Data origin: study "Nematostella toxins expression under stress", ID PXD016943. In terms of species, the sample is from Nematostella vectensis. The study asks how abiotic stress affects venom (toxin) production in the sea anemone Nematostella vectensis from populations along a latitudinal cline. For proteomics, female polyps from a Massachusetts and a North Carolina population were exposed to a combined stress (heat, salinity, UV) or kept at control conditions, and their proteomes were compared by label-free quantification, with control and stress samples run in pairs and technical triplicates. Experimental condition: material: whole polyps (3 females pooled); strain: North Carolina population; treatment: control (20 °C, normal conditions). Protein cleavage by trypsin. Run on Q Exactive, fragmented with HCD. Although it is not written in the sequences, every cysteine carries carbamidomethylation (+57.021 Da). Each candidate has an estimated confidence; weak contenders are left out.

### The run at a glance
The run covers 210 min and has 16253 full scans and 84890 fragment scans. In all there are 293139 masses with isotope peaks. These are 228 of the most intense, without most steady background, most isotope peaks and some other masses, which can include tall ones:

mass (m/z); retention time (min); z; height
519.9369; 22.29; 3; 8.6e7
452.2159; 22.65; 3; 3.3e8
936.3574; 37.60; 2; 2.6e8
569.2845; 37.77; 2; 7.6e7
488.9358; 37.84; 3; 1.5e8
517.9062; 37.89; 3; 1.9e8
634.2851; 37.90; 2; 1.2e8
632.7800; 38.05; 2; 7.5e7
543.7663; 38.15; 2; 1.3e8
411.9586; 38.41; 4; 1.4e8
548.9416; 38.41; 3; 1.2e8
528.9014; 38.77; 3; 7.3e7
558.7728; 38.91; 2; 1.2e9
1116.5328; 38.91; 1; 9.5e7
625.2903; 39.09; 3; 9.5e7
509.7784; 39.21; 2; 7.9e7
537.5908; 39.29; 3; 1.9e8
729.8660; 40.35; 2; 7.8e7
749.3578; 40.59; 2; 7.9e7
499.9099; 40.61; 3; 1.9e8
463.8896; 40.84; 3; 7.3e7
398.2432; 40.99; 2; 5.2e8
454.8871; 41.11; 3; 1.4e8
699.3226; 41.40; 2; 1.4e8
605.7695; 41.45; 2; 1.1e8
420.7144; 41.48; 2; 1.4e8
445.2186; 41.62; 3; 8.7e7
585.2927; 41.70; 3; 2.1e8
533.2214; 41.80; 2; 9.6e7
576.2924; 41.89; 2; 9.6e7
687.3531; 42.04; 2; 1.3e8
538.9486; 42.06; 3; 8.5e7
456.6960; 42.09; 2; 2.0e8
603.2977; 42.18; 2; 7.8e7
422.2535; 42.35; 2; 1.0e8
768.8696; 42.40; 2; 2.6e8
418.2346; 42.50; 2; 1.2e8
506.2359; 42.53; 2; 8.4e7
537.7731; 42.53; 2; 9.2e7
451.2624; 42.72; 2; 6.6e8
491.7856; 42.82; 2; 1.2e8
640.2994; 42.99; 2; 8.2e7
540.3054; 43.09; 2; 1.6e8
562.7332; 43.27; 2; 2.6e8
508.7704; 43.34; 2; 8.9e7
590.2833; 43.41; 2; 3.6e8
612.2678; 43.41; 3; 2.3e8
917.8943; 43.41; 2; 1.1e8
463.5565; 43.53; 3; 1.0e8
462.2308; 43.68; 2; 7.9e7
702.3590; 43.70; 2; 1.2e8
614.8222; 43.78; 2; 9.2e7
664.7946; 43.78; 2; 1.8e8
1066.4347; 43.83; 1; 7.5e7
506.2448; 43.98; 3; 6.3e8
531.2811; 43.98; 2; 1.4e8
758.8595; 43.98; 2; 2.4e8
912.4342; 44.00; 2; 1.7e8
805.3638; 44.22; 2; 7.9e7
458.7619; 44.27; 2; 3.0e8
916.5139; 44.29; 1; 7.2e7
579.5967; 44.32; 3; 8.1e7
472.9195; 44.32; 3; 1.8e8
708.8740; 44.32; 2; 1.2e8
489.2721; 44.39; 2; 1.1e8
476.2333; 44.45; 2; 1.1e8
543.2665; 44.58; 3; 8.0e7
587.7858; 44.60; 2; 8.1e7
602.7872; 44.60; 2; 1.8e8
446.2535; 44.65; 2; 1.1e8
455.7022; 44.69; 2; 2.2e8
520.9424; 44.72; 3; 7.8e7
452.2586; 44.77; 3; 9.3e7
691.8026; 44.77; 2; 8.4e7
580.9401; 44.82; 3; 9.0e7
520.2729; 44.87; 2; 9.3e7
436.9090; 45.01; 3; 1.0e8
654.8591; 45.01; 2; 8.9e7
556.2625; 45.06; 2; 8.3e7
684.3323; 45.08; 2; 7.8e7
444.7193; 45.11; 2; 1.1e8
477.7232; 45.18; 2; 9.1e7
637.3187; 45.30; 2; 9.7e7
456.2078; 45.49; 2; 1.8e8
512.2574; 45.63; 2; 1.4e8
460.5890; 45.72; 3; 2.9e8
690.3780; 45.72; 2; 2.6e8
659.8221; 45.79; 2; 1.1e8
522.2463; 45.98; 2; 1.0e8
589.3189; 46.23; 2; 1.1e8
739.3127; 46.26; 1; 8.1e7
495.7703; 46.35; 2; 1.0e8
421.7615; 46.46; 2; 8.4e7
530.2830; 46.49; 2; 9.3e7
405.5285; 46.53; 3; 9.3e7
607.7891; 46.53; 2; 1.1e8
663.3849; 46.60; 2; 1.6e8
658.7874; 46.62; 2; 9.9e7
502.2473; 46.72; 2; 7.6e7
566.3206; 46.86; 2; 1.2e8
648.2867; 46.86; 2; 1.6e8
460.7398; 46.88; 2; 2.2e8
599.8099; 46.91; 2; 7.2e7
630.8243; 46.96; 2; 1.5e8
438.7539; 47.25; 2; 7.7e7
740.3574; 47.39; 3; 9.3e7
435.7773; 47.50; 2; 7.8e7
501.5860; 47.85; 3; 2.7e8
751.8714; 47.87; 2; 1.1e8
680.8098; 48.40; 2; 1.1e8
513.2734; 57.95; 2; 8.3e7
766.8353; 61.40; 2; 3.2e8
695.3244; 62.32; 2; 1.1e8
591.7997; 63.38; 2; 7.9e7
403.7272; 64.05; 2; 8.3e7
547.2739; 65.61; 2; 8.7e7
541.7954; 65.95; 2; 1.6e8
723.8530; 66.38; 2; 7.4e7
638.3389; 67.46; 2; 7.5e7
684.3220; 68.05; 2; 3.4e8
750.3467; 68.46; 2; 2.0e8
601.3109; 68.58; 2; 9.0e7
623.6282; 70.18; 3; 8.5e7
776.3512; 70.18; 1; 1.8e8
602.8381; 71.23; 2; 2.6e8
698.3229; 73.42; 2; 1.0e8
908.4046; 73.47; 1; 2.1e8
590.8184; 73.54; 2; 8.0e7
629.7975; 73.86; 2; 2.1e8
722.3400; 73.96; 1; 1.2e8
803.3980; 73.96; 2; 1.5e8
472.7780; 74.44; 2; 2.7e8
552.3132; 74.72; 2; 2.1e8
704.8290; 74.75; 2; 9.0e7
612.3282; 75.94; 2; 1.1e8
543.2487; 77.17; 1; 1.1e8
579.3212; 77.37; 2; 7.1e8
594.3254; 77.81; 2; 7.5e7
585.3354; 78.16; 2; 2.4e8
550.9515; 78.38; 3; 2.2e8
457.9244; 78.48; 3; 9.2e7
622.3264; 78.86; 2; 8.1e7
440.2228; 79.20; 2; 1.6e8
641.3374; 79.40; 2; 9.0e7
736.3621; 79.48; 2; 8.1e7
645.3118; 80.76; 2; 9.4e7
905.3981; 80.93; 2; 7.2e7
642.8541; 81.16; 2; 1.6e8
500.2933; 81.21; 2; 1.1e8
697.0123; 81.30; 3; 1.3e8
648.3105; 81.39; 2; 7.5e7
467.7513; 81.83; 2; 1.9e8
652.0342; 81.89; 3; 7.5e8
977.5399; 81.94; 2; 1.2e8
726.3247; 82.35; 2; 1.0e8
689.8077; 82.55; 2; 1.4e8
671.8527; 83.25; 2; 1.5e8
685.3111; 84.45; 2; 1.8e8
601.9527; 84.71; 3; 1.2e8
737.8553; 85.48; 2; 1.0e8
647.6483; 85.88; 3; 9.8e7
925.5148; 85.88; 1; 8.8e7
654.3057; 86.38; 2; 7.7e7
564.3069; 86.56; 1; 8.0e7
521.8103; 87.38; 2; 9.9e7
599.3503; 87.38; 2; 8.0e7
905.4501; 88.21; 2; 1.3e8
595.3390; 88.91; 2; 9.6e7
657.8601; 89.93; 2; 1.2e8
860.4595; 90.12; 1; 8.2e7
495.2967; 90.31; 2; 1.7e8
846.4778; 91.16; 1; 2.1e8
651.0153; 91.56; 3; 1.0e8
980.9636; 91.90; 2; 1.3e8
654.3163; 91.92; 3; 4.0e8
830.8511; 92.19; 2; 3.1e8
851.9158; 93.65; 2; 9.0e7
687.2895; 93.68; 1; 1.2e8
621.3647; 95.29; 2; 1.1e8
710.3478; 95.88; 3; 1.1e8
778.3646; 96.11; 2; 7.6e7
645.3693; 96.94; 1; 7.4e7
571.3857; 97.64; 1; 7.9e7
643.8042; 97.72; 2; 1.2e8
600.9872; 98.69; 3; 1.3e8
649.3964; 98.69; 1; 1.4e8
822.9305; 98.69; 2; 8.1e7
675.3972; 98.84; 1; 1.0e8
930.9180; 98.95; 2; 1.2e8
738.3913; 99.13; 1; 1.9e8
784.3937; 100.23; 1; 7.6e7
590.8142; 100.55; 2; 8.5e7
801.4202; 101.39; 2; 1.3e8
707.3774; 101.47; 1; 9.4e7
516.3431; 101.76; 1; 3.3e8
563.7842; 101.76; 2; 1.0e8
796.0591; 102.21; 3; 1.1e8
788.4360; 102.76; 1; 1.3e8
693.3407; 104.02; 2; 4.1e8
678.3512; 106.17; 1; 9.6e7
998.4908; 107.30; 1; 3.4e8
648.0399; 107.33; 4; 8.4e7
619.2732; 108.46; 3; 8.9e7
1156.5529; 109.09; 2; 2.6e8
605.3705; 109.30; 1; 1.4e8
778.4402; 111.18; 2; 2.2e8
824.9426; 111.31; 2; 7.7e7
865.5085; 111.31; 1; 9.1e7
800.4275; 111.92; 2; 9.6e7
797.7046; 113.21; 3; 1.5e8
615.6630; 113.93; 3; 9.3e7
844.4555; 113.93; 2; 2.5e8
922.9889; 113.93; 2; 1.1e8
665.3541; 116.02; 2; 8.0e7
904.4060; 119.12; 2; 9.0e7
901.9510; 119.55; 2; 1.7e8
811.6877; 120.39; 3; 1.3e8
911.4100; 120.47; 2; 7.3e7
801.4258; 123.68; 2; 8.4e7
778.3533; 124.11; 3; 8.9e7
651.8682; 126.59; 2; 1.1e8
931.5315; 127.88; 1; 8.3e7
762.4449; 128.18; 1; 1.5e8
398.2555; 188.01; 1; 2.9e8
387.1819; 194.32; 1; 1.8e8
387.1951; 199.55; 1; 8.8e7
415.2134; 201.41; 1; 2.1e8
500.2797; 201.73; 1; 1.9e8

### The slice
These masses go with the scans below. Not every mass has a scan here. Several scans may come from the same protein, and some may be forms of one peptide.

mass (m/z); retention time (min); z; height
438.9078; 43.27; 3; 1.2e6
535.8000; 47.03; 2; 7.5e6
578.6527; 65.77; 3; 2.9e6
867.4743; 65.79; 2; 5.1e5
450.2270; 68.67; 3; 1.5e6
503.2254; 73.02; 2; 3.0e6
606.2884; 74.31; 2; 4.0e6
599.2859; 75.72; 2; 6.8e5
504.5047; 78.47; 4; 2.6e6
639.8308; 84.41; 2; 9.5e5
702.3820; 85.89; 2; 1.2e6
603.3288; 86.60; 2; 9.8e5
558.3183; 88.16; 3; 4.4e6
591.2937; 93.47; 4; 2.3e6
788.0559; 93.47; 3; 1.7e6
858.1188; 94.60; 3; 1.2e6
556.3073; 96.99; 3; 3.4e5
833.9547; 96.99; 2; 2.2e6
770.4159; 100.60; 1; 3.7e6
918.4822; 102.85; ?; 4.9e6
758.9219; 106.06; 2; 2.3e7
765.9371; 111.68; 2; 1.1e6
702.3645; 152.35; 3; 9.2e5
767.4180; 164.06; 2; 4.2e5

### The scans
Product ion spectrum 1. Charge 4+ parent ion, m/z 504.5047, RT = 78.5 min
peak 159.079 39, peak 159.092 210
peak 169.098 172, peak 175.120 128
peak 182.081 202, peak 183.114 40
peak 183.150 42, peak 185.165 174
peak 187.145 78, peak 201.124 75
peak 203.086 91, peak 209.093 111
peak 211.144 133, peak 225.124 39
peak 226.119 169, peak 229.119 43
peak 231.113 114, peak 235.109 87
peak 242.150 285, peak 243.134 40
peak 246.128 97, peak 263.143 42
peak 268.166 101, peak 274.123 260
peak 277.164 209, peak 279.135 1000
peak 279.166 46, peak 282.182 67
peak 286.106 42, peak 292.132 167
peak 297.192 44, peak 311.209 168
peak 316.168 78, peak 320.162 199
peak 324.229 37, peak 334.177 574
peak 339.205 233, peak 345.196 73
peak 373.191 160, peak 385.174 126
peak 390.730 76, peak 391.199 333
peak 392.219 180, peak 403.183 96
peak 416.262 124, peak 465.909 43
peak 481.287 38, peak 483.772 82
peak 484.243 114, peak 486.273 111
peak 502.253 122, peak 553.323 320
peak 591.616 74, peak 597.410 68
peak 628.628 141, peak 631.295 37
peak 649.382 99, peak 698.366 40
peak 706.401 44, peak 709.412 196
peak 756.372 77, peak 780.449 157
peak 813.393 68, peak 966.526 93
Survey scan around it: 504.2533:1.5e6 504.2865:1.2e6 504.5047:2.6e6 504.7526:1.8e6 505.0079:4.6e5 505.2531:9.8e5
Proposed sequence: no peptide assigned

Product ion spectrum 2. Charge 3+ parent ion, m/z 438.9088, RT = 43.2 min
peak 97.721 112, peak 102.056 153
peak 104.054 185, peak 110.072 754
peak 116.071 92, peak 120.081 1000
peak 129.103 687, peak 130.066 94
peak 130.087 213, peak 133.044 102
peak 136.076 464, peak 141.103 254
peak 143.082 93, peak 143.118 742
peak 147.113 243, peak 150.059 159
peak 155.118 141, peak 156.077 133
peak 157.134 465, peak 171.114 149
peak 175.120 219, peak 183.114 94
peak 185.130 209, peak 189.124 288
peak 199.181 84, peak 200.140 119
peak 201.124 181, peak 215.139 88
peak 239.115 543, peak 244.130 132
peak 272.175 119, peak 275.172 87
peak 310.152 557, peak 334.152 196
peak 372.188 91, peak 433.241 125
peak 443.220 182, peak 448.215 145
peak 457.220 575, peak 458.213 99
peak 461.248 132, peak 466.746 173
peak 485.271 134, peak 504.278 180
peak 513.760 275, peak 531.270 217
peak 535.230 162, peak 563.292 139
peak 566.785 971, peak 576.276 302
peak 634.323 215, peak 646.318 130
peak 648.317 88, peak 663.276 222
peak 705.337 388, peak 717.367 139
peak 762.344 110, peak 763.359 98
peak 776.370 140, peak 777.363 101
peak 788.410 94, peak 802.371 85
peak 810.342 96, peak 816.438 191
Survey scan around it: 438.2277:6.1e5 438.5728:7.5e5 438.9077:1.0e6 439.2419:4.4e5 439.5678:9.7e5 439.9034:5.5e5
Proposed sequence: THAPPGGASHIVLG at M+1
Probability correct: 80%
From: Microtubule-associated protein Jupiter (NEMVEDRAFT_v1g246076, A7SLR0), if the peptide is right
Peaks accounted for:
immonium H 110.072
y2-H2O 171.114
y2 189.124
b2 239.115
b3 310.152
b10-H2O++ 448.215
b10++ 457.220
b11++ 513.760
b12++ 563.292
b9 776.370

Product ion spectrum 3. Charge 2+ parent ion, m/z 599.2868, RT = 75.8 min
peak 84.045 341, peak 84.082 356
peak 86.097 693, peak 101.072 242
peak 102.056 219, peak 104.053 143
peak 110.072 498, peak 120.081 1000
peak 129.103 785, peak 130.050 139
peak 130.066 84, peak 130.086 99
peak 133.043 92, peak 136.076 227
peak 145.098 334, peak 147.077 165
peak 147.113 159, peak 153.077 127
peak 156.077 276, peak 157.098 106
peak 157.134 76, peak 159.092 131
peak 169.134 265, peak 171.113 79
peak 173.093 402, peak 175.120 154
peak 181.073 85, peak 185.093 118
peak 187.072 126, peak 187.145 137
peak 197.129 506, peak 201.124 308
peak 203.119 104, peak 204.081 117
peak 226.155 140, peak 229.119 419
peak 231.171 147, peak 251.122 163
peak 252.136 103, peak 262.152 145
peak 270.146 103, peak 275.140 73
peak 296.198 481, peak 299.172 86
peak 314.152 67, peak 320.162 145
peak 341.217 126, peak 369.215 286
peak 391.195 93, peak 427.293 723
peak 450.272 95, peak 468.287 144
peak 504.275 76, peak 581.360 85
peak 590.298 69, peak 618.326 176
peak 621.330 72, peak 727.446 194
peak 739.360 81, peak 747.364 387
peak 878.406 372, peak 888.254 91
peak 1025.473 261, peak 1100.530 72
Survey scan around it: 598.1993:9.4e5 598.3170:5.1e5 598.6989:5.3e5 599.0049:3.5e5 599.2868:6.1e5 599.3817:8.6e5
Proposed sequence: TAFMENLESR
Probability correct: 99%
From: Uncharacterized protein (NEMVEDRAFT_v1g91061, A7RRW9)
Peaks accounted for:
immonium E-H2O 84.045
immonium L/I 86.097
immonium E 102.056
immonium M 104.053
immonium F 120.081
a2 145.098
b2 173.093
y1 175.120
y2 262.152
b3 320.162
y3 391.195
y4 504.275
y5 618.326
y6 747.364
y7 878.406
y8 1025.473

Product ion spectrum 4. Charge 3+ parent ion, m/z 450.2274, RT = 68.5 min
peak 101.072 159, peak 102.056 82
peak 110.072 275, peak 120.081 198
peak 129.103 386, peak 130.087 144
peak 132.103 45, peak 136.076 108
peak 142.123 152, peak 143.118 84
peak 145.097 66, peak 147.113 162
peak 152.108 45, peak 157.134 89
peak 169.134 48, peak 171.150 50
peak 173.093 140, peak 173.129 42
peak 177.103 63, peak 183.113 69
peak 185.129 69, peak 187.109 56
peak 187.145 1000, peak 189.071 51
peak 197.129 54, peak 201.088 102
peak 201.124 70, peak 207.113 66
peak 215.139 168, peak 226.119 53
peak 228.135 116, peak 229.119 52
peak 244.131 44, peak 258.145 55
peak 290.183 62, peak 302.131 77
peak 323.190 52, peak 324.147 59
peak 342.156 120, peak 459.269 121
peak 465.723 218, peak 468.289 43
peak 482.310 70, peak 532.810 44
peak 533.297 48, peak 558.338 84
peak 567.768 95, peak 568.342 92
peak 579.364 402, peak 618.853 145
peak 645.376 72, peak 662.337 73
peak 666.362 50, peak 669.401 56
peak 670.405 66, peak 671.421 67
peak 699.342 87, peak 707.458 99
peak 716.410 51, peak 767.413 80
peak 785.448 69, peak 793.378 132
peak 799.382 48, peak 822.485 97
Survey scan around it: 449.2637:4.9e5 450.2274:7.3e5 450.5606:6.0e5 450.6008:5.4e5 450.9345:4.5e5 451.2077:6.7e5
Proposed sequence: TIGFHMEGSLEK
Probability correct: 99%
From: Alpha actinin (NEMVEDRAFT_v1g206855, A7S4X0)
Peaks accounted for:
immonium E 102.056
immonium H 110.072
immonium F 120.081
y1-H2O 129.103
y1-NH3 130.087
y1 147.113
a2 187.145
b2-H2O 197.129
b2 215.139
y2-H2O 258.145
GFH internal 342.156
y8++ 465.723
y5 533.297
y10++ 567.768
y6 662.337
y7 793.378

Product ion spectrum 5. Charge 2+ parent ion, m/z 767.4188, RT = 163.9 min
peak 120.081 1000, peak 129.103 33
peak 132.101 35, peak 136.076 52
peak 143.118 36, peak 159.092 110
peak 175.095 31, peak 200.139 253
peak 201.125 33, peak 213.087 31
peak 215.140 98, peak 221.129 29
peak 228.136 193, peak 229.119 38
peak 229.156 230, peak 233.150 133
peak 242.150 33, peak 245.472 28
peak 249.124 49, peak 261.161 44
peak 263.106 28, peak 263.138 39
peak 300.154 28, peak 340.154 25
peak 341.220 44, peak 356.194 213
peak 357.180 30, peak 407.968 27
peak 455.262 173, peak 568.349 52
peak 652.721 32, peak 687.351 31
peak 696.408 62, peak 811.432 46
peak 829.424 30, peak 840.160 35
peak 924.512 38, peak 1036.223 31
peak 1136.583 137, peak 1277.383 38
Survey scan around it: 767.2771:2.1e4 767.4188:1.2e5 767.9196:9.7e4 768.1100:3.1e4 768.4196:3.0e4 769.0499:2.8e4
Proposed sequence: NLQVLQDLETFIT
Probability correct: 99%
From: Alpha actinin (NEMVEDRAFT_v1g206855, A7S4X0)
Peaks accounted for:
immonium F 120.081
a2 200.139
DL-CO internal 201.125
y2-H2O 215.140
TF-CO internal 221.129
b2 228.136
DL internal 229.119
y2 233.150
LQ internal 242.150
TF internal 249.124
FI internal 261.161
LQV internal 341.220
b3 356.194
LQD internal 357.180
b4 455.262
b5 568.349
b6 696.408
b7 811.432
b8 924.512
b10-H2O 1136.583

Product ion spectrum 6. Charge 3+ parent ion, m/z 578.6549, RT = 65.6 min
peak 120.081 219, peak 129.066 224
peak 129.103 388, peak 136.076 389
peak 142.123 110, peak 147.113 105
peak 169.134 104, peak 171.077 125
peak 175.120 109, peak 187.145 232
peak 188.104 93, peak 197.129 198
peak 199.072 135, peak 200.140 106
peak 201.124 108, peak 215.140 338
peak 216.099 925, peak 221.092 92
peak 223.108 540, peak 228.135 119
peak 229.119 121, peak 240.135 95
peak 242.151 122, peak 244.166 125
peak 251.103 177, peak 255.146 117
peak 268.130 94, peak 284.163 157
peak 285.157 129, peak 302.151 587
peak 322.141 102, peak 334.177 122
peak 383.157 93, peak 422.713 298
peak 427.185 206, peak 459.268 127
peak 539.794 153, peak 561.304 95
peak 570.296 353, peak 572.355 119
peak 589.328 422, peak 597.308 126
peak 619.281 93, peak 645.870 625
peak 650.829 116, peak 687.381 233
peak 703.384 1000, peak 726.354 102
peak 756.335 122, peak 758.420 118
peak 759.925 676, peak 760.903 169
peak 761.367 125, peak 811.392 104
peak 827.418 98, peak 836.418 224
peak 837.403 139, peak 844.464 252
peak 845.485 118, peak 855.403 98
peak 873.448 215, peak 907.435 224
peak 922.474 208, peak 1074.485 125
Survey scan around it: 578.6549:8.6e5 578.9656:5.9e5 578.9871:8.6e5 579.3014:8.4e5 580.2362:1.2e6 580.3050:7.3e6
Proposed sequence: TNIDIVRPVEGGPNPR
Probability correct: 99%
From: Protein NDRG3 (NEMVEDRAFT_v1g208197, A7S803)
Peaks accounted for:
y1 175.120
a2 188.104
b2-NH3 199.072
b2 216.099
y2-NH3 255.146
b4-NH3 427.185
y10++ 539.794
y11++ 589.328
y6 597.308
y12++ 645.870
y13++ 703.384
y7 726.354
y14++ 759.925
y9 922.474

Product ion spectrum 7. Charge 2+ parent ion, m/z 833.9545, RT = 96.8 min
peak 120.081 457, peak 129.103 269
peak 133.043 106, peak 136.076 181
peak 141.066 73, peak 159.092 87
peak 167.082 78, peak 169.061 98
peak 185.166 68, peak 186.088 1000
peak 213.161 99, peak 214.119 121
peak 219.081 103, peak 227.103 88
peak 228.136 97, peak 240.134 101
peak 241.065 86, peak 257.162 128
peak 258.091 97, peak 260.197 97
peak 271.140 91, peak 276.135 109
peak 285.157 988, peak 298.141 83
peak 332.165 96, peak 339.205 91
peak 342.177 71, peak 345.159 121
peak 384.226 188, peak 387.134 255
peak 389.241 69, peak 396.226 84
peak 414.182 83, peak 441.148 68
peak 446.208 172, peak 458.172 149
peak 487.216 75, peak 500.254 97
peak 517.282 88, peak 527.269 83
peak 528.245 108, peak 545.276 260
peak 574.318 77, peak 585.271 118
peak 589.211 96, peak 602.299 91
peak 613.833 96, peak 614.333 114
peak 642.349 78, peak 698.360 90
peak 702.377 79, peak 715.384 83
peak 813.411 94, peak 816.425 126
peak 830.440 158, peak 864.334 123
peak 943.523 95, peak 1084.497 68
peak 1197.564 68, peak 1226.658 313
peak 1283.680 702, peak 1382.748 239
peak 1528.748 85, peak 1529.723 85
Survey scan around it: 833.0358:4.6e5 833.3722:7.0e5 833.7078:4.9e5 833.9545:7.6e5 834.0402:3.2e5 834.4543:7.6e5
Proposed sequence: ANVVGPWIQQQGEKL
Probability correct: 99%
From: Alpha actinin (NEMVEDRAFT_v1g206855, A7S4X0)
Peaks accounted for:
immonium W 159.092
b2-NH3 169.061
b2 186.088
NV internal 214.119
a3 257.162
y2 260.197
b3 285.157
b4 384.226
y3 389.241
y5 574.318
y10++ 613.833
y10++ isotope 614.333
y11++ 642.349
y6 702.377
y7-NH3 813.411
y7 830.440
y8 943.523
y10 1226.658
y11 1283.680
y12 1382.748

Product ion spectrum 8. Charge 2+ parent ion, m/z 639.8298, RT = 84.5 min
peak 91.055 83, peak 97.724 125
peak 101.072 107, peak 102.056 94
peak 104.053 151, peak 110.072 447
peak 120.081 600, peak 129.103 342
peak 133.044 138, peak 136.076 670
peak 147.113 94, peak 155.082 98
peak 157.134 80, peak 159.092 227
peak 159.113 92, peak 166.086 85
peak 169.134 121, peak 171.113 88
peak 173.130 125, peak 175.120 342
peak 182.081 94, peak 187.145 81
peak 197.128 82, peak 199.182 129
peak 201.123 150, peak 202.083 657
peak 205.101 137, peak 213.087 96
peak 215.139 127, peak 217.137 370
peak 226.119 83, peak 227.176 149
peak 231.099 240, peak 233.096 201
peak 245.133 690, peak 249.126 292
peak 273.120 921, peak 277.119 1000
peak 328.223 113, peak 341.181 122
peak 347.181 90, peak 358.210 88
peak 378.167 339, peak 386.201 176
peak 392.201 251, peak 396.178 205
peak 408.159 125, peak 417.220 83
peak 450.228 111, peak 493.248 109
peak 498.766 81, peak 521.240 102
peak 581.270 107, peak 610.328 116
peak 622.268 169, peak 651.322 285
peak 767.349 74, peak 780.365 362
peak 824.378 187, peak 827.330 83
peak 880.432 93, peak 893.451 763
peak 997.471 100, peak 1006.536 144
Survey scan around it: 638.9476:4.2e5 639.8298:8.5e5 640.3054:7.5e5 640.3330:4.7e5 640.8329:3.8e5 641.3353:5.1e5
Proposed sequence: SNAILESFGNAR
Probability correct: 99%
From: Uncharacterized protein (NEMVEDRAFT_v1g91061, A7RRW9)
Peaks accounted for:
immonium E 102.056
immonium F 120.081
y1 175.120
b2 202.083
b3 273.120
a4 358.210
b4 386.201
y4 417.220
y6 651.322
y7 780.365
y8 893.451
y9 1006.536

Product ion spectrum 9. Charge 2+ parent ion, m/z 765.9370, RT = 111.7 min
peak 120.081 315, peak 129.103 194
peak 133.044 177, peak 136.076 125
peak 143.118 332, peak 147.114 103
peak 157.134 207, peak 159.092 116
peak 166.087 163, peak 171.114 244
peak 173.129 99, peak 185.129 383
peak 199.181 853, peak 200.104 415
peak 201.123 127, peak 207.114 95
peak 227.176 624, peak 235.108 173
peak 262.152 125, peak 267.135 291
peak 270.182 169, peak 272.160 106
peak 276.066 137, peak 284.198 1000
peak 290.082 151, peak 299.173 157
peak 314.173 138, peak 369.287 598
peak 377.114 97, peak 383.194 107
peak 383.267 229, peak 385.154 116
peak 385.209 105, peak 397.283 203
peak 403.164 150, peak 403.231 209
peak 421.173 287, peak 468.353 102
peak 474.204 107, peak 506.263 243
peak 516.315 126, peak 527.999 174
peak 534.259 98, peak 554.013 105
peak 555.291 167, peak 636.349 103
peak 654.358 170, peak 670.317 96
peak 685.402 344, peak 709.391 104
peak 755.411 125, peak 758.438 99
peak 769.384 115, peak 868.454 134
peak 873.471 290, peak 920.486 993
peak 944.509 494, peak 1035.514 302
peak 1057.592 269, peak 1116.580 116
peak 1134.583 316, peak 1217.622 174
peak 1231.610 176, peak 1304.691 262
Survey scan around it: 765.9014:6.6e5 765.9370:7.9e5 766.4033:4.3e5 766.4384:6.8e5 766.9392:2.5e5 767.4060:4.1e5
Proposed sequence: LLGIVDPNGTGKVTF
Probability correct: 99%
From: Alpha actinin (NEMVEDRAFT_v1g206855, A7S4X0)
Peaks accounted for:
immonium F 120.081
y1 166.087
a2 199.181
b2 227.176
y2 267.135
GIV internal 270.182
b3 284.198
a4 369.287
LGIV internal 383.267
GIVD internal 385.209
b4 397.283
PNGTGK internal 555.291
y7 709.391
y9 920.486
y10 1035.514
y11-H2O 1116.580
y11 1134.583
y13 1304.691

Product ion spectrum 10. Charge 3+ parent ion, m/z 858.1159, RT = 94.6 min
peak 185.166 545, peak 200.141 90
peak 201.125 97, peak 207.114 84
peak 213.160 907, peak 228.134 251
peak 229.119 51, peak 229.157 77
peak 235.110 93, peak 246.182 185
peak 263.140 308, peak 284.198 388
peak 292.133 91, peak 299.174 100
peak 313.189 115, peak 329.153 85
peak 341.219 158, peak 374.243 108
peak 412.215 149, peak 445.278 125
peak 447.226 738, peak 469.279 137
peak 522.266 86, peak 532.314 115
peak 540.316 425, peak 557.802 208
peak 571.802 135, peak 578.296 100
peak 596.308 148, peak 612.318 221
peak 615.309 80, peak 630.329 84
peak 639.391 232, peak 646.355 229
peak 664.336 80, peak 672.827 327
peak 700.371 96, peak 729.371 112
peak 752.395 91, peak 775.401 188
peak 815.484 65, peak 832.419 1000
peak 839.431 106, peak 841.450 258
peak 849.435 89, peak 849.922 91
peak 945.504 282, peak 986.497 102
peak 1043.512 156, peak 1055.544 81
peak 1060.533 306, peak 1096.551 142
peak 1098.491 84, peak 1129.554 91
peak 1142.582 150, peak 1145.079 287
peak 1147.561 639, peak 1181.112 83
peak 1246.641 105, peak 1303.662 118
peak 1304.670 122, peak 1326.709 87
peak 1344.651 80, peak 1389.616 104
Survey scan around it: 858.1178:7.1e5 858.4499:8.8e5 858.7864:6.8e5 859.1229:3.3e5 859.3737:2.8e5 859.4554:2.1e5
Proposed sequence: VLAPPGGKDSISFGVSDLGENSAQVK
Probability correct: 99%
From: Microtubule-associated protein Jupiter (NEMVEDRAFT_v1g246076, A7SLR0)
Peaks accounted for:
a2 185.166
QV-CO internal 200.141
SI internal 201.125
SF-CO internal 207.114
b2 213.160
QV internal 228.134
DL internal 229.119
y2-NH3 229.157
SF internal 235.110
y2 246.182
b3 284.198
SFG internal 292.133
AQV internal 299.174
y3 374.243
y4 445.278
y5 532.314
y12-NH3++ 615.309
y6 646.355
y7 775.401
y8 832.419
y9 945.504
y10-NH3 1043.512
y10 1060.533
y22++ 1096.551
y11-H2O 1129.554
y23++ 1145.079
y11 1147.561
y12 1246.641
y13 1303.662
y13 isotope 1304.670
b14 1326.709

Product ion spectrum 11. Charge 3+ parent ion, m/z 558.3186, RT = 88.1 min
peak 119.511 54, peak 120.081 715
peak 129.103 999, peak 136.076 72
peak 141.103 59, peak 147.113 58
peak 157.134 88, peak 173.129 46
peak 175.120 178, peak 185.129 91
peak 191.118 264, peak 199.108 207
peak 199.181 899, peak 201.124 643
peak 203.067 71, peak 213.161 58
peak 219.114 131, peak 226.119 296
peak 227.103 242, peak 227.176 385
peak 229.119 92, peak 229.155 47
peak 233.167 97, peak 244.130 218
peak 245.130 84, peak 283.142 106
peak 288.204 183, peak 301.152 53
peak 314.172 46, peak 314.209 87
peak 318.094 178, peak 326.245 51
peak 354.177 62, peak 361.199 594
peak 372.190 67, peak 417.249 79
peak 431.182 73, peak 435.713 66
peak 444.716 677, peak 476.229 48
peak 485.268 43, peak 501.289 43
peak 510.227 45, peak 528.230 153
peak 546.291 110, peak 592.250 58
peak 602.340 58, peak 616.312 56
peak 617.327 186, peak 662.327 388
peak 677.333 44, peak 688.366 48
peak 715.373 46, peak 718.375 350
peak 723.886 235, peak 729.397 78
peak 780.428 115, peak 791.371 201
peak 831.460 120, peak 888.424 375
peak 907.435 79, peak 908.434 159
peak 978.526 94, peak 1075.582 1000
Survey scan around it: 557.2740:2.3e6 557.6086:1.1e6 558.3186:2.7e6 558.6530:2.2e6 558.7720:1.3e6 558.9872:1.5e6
Proposed sequence: ILAGDKPFITAEELR
Probability correct: 99%
From: Alpha actinin (NEMVEDRAFT_v1g206855, A7S4X0)
Peaks accounted for:
immonium F 120.081
y1 175.120
a2 199.181
b2 227.176
y2 288.204
GDK internal 301.152
AGDK internal 372.190
y3 417.249
y4 546.291
y10++ 602.340
y5 617.327
y12++ 688.366
y13-NH3++ 715.373
y6 718.375
y13++ 723.886
y14++ 780.428
y7 831.460
y8 978.526
y9 1075.582

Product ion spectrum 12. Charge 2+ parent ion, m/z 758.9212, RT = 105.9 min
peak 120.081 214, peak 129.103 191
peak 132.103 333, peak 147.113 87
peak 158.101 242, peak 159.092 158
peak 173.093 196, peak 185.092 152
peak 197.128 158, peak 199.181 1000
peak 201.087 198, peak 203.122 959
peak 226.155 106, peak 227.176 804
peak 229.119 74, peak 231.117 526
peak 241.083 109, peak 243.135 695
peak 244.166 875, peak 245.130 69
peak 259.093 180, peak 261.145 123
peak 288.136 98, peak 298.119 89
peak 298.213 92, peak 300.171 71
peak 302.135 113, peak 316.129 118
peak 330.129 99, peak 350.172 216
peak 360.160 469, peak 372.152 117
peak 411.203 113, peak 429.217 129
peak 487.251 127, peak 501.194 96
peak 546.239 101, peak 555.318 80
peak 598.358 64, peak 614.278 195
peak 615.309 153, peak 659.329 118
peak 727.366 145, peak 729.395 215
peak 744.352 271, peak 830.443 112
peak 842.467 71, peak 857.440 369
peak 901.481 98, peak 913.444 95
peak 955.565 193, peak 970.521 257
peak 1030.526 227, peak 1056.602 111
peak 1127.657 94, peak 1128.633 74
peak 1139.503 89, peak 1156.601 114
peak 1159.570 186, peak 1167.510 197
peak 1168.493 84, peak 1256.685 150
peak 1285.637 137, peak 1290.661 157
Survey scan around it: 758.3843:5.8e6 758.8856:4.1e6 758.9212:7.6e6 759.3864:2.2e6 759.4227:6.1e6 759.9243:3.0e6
Compared with scan 11, this peptide measures about 156.11 Da lighter. Recurring here: scan 11's b2. Moved by the same mass: that scan's y2 to 132.103 (y1 here), y3 to 261.145 (y2 here).
Proposed sequence: ILAGDKPFITAEEL
Probability correct: 99%
From: Alpha actinin (NEMVEDRAFT_v1g206855, A7S4X0)
Peaks accounted for:
immonium F 120.081
y1 132.103
a2 199.181
b2 227.176
y2-H2O 243.135
y2 261.145
b3 298.213
TAE internal 302.135
AEE internal 330.129
b11-H2O++ 555.318
b6 598.358
b9 955.565
b10 1056.602
b11 1127.657
b12 1256.685
y12 1290.661

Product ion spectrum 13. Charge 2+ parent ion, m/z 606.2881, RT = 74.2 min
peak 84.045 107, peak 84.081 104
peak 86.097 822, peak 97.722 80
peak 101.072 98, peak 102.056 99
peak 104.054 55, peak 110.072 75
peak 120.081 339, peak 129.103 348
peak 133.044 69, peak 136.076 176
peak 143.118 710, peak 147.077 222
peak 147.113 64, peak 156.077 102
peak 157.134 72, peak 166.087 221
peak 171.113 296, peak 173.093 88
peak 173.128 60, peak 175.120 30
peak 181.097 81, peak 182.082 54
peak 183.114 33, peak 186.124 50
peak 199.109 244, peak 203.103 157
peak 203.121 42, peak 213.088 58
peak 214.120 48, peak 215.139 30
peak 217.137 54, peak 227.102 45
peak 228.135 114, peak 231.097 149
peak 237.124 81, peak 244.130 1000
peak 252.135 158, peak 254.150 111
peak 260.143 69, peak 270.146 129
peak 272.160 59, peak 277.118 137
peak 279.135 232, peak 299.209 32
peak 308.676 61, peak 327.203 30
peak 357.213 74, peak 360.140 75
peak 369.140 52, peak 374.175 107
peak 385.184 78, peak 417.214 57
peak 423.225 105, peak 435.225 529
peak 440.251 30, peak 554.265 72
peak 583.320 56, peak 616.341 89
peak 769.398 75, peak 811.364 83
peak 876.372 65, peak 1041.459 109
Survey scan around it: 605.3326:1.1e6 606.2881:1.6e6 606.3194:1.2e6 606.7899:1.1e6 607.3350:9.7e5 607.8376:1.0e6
Proposed sequence: GITEEQMKEF
Probability correct: 99%
From: Alpha actinin (NEMVEDRAFT_v1g206855, A7S4X0)
Peaks accounted for:
immonium E-H2O 84.045
immonium K-NH3 84.081
immonium L/I 86.097
immonium Q 101.072
immonium E 102.056
immonium M 104.054
immonium F 120.081
a2 143.118
y1 166.087
b2 171.113
b3-H2O 254.150
b3 272.160
y2-H2O 277.118
TEE internal 360.140
y3 423.225
y4 554.265
y6 811.364
y8 1041.459

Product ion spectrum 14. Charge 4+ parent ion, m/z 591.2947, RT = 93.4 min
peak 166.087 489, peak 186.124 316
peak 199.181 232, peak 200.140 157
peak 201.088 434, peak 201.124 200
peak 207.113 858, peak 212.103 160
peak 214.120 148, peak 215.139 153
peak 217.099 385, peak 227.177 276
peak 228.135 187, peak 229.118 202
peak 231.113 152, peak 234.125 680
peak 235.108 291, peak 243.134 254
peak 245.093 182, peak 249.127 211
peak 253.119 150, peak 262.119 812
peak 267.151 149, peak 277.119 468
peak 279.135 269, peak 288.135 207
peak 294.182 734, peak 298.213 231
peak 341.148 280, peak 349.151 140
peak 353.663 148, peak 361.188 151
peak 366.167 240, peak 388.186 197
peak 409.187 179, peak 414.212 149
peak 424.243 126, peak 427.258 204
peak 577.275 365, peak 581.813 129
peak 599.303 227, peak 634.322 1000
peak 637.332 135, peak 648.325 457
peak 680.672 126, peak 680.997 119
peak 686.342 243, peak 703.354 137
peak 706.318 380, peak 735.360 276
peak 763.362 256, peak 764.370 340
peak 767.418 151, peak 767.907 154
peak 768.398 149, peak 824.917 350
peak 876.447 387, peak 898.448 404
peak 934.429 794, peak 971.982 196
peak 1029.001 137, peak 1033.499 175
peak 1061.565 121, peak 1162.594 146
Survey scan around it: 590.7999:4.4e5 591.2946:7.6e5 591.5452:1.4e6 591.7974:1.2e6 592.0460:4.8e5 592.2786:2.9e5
Proposed sequence: ASFNFFDKDQTGKLEPNEFK
Probability correct: 99%
From: Alpha actinin (NEMVEDRAFT_v1g206855, A7S4X0)
Peaks accounted for:
b3-H2O 288.135
y2 294.182
EPN internal 341.148
SFN internal 349.151
FNF internal 409.187
y10++ 581.813
y15+++ 599.303
y5 634.322
y11-NH3++ 637.332
y16+++ 648.325
y17+++ 686.342
y12++ 703.354
y18+++ 735.360
y6 763.362
y19+++ 764.370
y14++ 824.917
y7 876.447
y15++ 898.448
y16++ 971.982
y17++ 1029.001
y9 1061.565

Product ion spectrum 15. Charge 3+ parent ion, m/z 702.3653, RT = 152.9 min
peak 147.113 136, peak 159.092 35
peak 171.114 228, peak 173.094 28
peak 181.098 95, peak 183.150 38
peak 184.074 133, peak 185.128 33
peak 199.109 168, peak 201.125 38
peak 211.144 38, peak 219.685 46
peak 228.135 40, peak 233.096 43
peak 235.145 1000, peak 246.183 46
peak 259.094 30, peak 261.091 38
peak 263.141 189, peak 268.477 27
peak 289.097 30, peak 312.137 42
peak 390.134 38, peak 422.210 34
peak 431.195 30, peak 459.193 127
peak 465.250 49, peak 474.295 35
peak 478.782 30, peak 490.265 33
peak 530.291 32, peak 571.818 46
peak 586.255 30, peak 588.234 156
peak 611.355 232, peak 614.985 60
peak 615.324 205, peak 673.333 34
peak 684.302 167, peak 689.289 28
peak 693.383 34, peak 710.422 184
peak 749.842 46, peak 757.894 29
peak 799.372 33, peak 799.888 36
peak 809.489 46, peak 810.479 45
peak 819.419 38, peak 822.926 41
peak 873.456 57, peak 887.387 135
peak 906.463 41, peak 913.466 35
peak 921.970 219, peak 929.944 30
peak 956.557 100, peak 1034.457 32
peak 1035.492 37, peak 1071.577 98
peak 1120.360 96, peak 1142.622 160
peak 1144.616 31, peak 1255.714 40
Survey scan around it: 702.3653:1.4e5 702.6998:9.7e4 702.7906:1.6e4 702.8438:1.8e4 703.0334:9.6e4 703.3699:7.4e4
Proposed sequence: VYPTMEELADFVVHEVVK
Probability correct: 99%
From: Protein NDRG3 (NEMVEDRAFT_v1g208197, A7S803)
Peaks accounted for:
y1 147.113
PT-CO internal 171.114
PT-H2O internal 181.098
LA internal 185.128
PT internal 199.109
TM internal 233.096
a2 235.145
y2 246.183
EE internal 259.094
ME internal 261.091
b2 263.141
MEE internal 390.134
PTME internal 459.193
VVHE internal 465.250
y4 474.295
y8++ 478.782
y10++ 571.818
PTMEE internal 588.234
y5 611.355
y16+++ 614.985
y6-NH3 693.383
y6 710.422
y7 809.489
y14++ 822.926
y15++ 873.456
y16-NH3++ 913.466
y16++ 921.970
y8 956.557
y9 1071.577
y10 1142.622
y11 1255.714

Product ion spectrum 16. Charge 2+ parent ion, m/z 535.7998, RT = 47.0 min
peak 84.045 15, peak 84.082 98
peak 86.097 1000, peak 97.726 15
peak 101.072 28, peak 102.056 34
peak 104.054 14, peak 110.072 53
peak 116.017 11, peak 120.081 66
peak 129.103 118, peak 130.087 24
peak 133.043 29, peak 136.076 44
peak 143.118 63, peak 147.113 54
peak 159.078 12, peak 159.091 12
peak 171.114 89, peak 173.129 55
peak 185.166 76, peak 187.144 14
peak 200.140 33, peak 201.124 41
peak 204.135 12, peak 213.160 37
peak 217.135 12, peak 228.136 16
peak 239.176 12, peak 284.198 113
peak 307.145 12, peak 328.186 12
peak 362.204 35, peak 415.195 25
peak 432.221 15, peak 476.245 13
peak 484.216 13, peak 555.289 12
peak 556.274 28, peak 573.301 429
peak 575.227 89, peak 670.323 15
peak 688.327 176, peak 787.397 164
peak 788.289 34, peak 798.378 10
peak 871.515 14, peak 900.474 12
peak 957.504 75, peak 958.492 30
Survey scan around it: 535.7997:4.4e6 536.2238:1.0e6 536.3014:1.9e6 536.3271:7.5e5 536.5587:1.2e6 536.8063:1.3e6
Proposed sequence: LGIVDPNGTGK
Probability correct: 99%
From: Alpha actinin (NEMVEDRAFT_v1g206855, A7S4X0)
Peaks accounted for:
immonium K-NH3 84.082
immonium L/I 86.097
y1-H2O 129.103
y1-NH3 130.087
a2 143.118
y1 147.113
GT internal 159.078
b2 171.114
IV-CO internal 185.166
y2 204.135
IV internal 213.160
b3 284.198
IVD internal 328.186
y4 362.204
y5 476.245
y6-H2O 555.289
y6-NH3 556.274
y6 573.301
y7-H2O 670.323
y7 688.327
y8 787.397
y9 900.474
y10 957.504

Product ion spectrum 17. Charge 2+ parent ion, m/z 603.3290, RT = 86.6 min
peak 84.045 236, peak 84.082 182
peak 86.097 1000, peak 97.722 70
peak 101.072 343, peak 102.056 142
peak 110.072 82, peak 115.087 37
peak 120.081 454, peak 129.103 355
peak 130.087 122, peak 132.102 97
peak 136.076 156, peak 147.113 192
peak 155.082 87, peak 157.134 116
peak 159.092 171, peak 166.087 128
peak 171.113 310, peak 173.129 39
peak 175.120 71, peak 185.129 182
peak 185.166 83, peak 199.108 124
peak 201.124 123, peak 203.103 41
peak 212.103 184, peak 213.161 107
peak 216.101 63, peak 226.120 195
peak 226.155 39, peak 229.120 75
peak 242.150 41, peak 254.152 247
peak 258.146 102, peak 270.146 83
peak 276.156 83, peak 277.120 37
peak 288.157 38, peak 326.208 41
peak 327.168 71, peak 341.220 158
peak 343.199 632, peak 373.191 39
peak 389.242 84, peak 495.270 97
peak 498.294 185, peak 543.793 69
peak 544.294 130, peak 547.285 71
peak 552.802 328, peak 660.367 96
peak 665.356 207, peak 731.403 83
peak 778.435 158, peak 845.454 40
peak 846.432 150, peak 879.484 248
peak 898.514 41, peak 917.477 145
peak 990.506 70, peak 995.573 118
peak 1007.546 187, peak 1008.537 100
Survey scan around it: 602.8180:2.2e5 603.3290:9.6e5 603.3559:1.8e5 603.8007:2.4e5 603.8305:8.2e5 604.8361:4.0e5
Proposed sequence: TPQTIFELEK
Probability correct: 99%
From: Uncharacterized protein (NEMVEDRAFT_v1g91061, A7RRW9)
Peaks accounted for:
immonium E-H2O 84.045
immonium K-NH3 84.082
immonium L/I 86.097
immonium Q 101.072
immonium E 102.056
immonium F 120.081
y1-H2O 129.103
y1-NH3 130.087
y1 147.113
a2 171.113
b2 199.108
PQ internal 226.120
y2-H2O 258.146
y2 276.156
FE internal 277.120
b3 327.168
QTI internal 343.199
y3 389.242
y8-H2O++ 495.270
y9-H2O++ 543.793
y9-NH3++ 544.294
y9++ 552.802
y5 665.356
y6 778.435
y7 879.484
y8 1007.546

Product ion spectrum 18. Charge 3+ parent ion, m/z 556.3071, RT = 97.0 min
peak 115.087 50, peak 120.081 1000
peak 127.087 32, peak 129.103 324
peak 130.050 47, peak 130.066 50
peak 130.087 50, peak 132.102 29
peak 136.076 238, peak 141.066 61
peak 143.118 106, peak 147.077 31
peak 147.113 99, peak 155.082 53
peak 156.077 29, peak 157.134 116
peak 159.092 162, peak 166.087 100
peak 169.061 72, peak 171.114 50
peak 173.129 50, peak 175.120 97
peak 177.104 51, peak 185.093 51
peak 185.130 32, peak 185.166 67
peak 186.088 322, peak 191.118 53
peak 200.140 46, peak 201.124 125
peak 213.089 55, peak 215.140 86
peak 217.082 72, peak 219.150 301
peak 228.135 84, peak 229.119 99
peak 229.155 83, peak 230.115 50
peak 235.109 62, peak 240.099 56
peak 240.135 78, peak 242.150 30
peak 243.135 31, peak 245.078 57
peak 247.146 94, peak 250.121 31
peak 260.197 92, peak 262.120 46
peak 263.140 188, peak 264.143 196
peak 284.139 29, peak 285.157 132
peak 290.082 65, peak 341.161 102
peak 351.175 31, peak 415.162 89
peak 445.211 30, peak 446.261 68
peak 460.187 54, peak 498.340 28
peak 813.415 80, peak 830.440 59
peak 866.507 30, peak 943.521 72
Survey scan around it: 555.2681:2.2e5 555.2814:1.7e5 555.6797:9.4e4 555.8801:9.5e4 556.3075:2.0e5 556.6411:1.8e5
Same neutral mass as scan 7, at another charge and at about the same time. The peaks in common include scan 7's b2, b3, y2, y7 and y8.
Proposed sequence: ANVVGPWIQQQGEKL
Probability correct: 99%
From: Alpha actinin (NEMVEDRAFT_v1g206855, A7S4X0)
Peaks accounted for:
y1 132.102
immonium W 159.092
b2-NH3 169.061
b2 186.088
y2 260.197
b3 285.157
y4 446.261
y7-NH3 813.415
y7 830.440
y8 943.521

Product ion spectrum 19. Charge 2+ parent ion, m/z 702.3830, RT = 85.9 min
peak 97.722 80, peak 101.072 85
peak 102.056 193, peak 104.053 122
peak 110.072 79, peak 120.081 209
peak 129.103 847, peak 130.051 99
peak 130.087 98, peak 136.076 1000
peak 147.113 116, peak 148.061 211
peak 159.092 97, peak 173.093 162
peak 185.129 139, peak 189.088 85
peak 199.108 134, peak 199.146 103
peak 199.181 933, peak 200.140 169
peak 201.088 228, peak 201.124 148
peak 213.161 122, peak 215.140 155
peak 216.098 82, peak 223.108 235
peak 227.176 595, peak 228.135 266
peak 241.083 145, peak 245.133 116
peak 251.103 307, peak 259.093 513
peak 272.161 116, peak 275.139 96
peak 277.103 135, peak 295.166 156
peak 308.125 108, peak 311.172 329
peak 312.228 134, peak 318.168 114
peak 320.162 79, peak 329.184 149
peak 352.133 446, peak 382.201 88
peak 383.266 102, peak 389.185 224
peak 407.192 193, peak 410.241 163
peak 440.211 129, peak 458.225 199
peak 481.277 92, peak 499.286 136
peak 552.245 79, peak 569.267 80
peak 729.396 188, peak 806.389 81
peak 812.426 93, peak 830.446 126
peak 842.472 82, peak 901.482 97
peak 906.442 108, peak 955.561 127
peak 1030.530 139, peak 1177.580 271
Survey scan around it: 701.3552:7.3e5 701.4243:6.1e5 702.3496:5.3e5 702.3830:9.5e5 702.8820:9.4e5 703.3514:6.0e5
Relative to scan 12, this peptide measures about 113.08 Da lighter. Shared peaks include that scan's b2 and b9. Shifted by that mass: that scan's y12 to 1177.580 (y11 here).
Proposed sequence: ILAGDKPFITAEE
Probability correct: 99%
From: Alpha actinin (NEMVEDRAFT_v1g206855, A7S4X0)
Peaks accounted for:
immonium E 102.056
immonium F 120.081
y1-H2O 130.051
y1 148.061
a2 199.181
b2 227.176
y2-H2O 259.093
y2 277.103
y7 806.389
b8 842.472
b9 955.561
y11 1177.580

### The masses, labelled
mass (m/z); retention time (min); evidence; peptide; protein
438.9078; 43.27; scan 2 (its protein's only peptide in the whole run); THAPPGGASHIVLG at M+1 (uncertain); Microtubule-associated protein Jupiter (A7SLR0), if the peptide is right (rests on one peptide)
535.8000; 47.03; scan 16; LGIVDPNGTGK; Alpha actinin (A7S4X0)
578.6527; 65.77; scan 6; TNIDIVRPVEGGPNPR; Protein NDRG3 (A7S803)
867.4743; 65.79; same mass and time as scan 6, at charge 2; TNIDIVRPVEGGPNPR; Protein NDRG3 (A7S803)
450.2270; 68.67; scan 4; TIGFHMEGSLEK; Alpha actinin (A7S4X0)
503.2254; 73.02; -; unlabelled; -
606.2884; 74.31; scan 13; GITEEQMKEF; Alpha actinin (A7S4X0)
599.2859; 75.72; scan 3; TAFMENLESR; Uncharacterized protein (A7RRW9)
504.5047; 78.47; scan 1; unlabelled; -
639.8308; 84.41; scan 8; SNAILESFGNAR; Uncharacterized protein (A7RRW9)
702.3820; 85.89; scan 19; ILAGDKPFITAEE; Alpha actinin (A7S4X0)
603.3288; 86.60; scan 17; TPQTIFELEK; Uncharacterized protein (A7RRW9)
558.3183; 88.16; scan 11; ILAGDKPFITAEELR; Alpha actinin (A7S4X0)
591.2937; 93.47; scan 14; ASFNFFDKDQTGKLEPNEFK; Alpha actinin (A7S4X0)
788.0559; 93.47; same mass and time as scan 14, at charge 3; ASFNFFDKDQTGKLEPNEFK; Alpha actinin (A7S4X0)
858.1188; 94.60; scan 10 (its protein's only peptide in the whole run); VLAPPGGKDSISFGVSDLGENSAQVK; Microtubule-associated protein Jupiter (A7SLR0) (rests on one peptide)
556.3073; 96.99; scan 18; ANVVGPWIQQQGEKL; Alpha actinin (A7S4X0)
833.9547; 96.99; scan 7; ANVVGPWIQQQGEKL; Alpha actinin (A7S4X0)
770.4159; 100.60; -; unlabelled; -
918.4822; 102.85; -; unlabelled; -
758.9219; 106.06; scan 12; ILAGDKPFITAEEL; Alpha actinin (A7S4X0)
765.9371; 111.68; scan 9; LLGIVDPNGTGKVTF; Alpha actinin (A7S4X0)
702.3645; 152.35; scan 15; VYPTMEELADFVVHEVVK; Protein NDRG3 (A7S803)
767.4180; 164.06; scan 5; NLQVLQDLETFIT; Alpha actinin (A7S4X0)

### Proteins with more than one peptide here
- Scans 3, 8 and 17: 3 peptides of Uncharacterized protein (NEMVEDRAFT_v1g91061, A7RRW9). These scans cover residues 23-32, 141-152 and 685-694 of its 1001 residues.
- Scans 4, 5, 7, 9, 11, 12, 13, 14, 16, 18 and 19: 10 peptides of Alpha actinin (NEMVEDRAFT_v1g206855, A7S4X0). These scans cover residues 643-657, 659-683, 746-755, 757-776, 799-813 and 839-853 of its 896 residues.
- Scans 6 and 15: 2 peptides of Protein NDRG3 (NEMVEDRAFT_v1g208197, A7S803). These scans cover residues 62-79 and 194-209 of its 327 residues.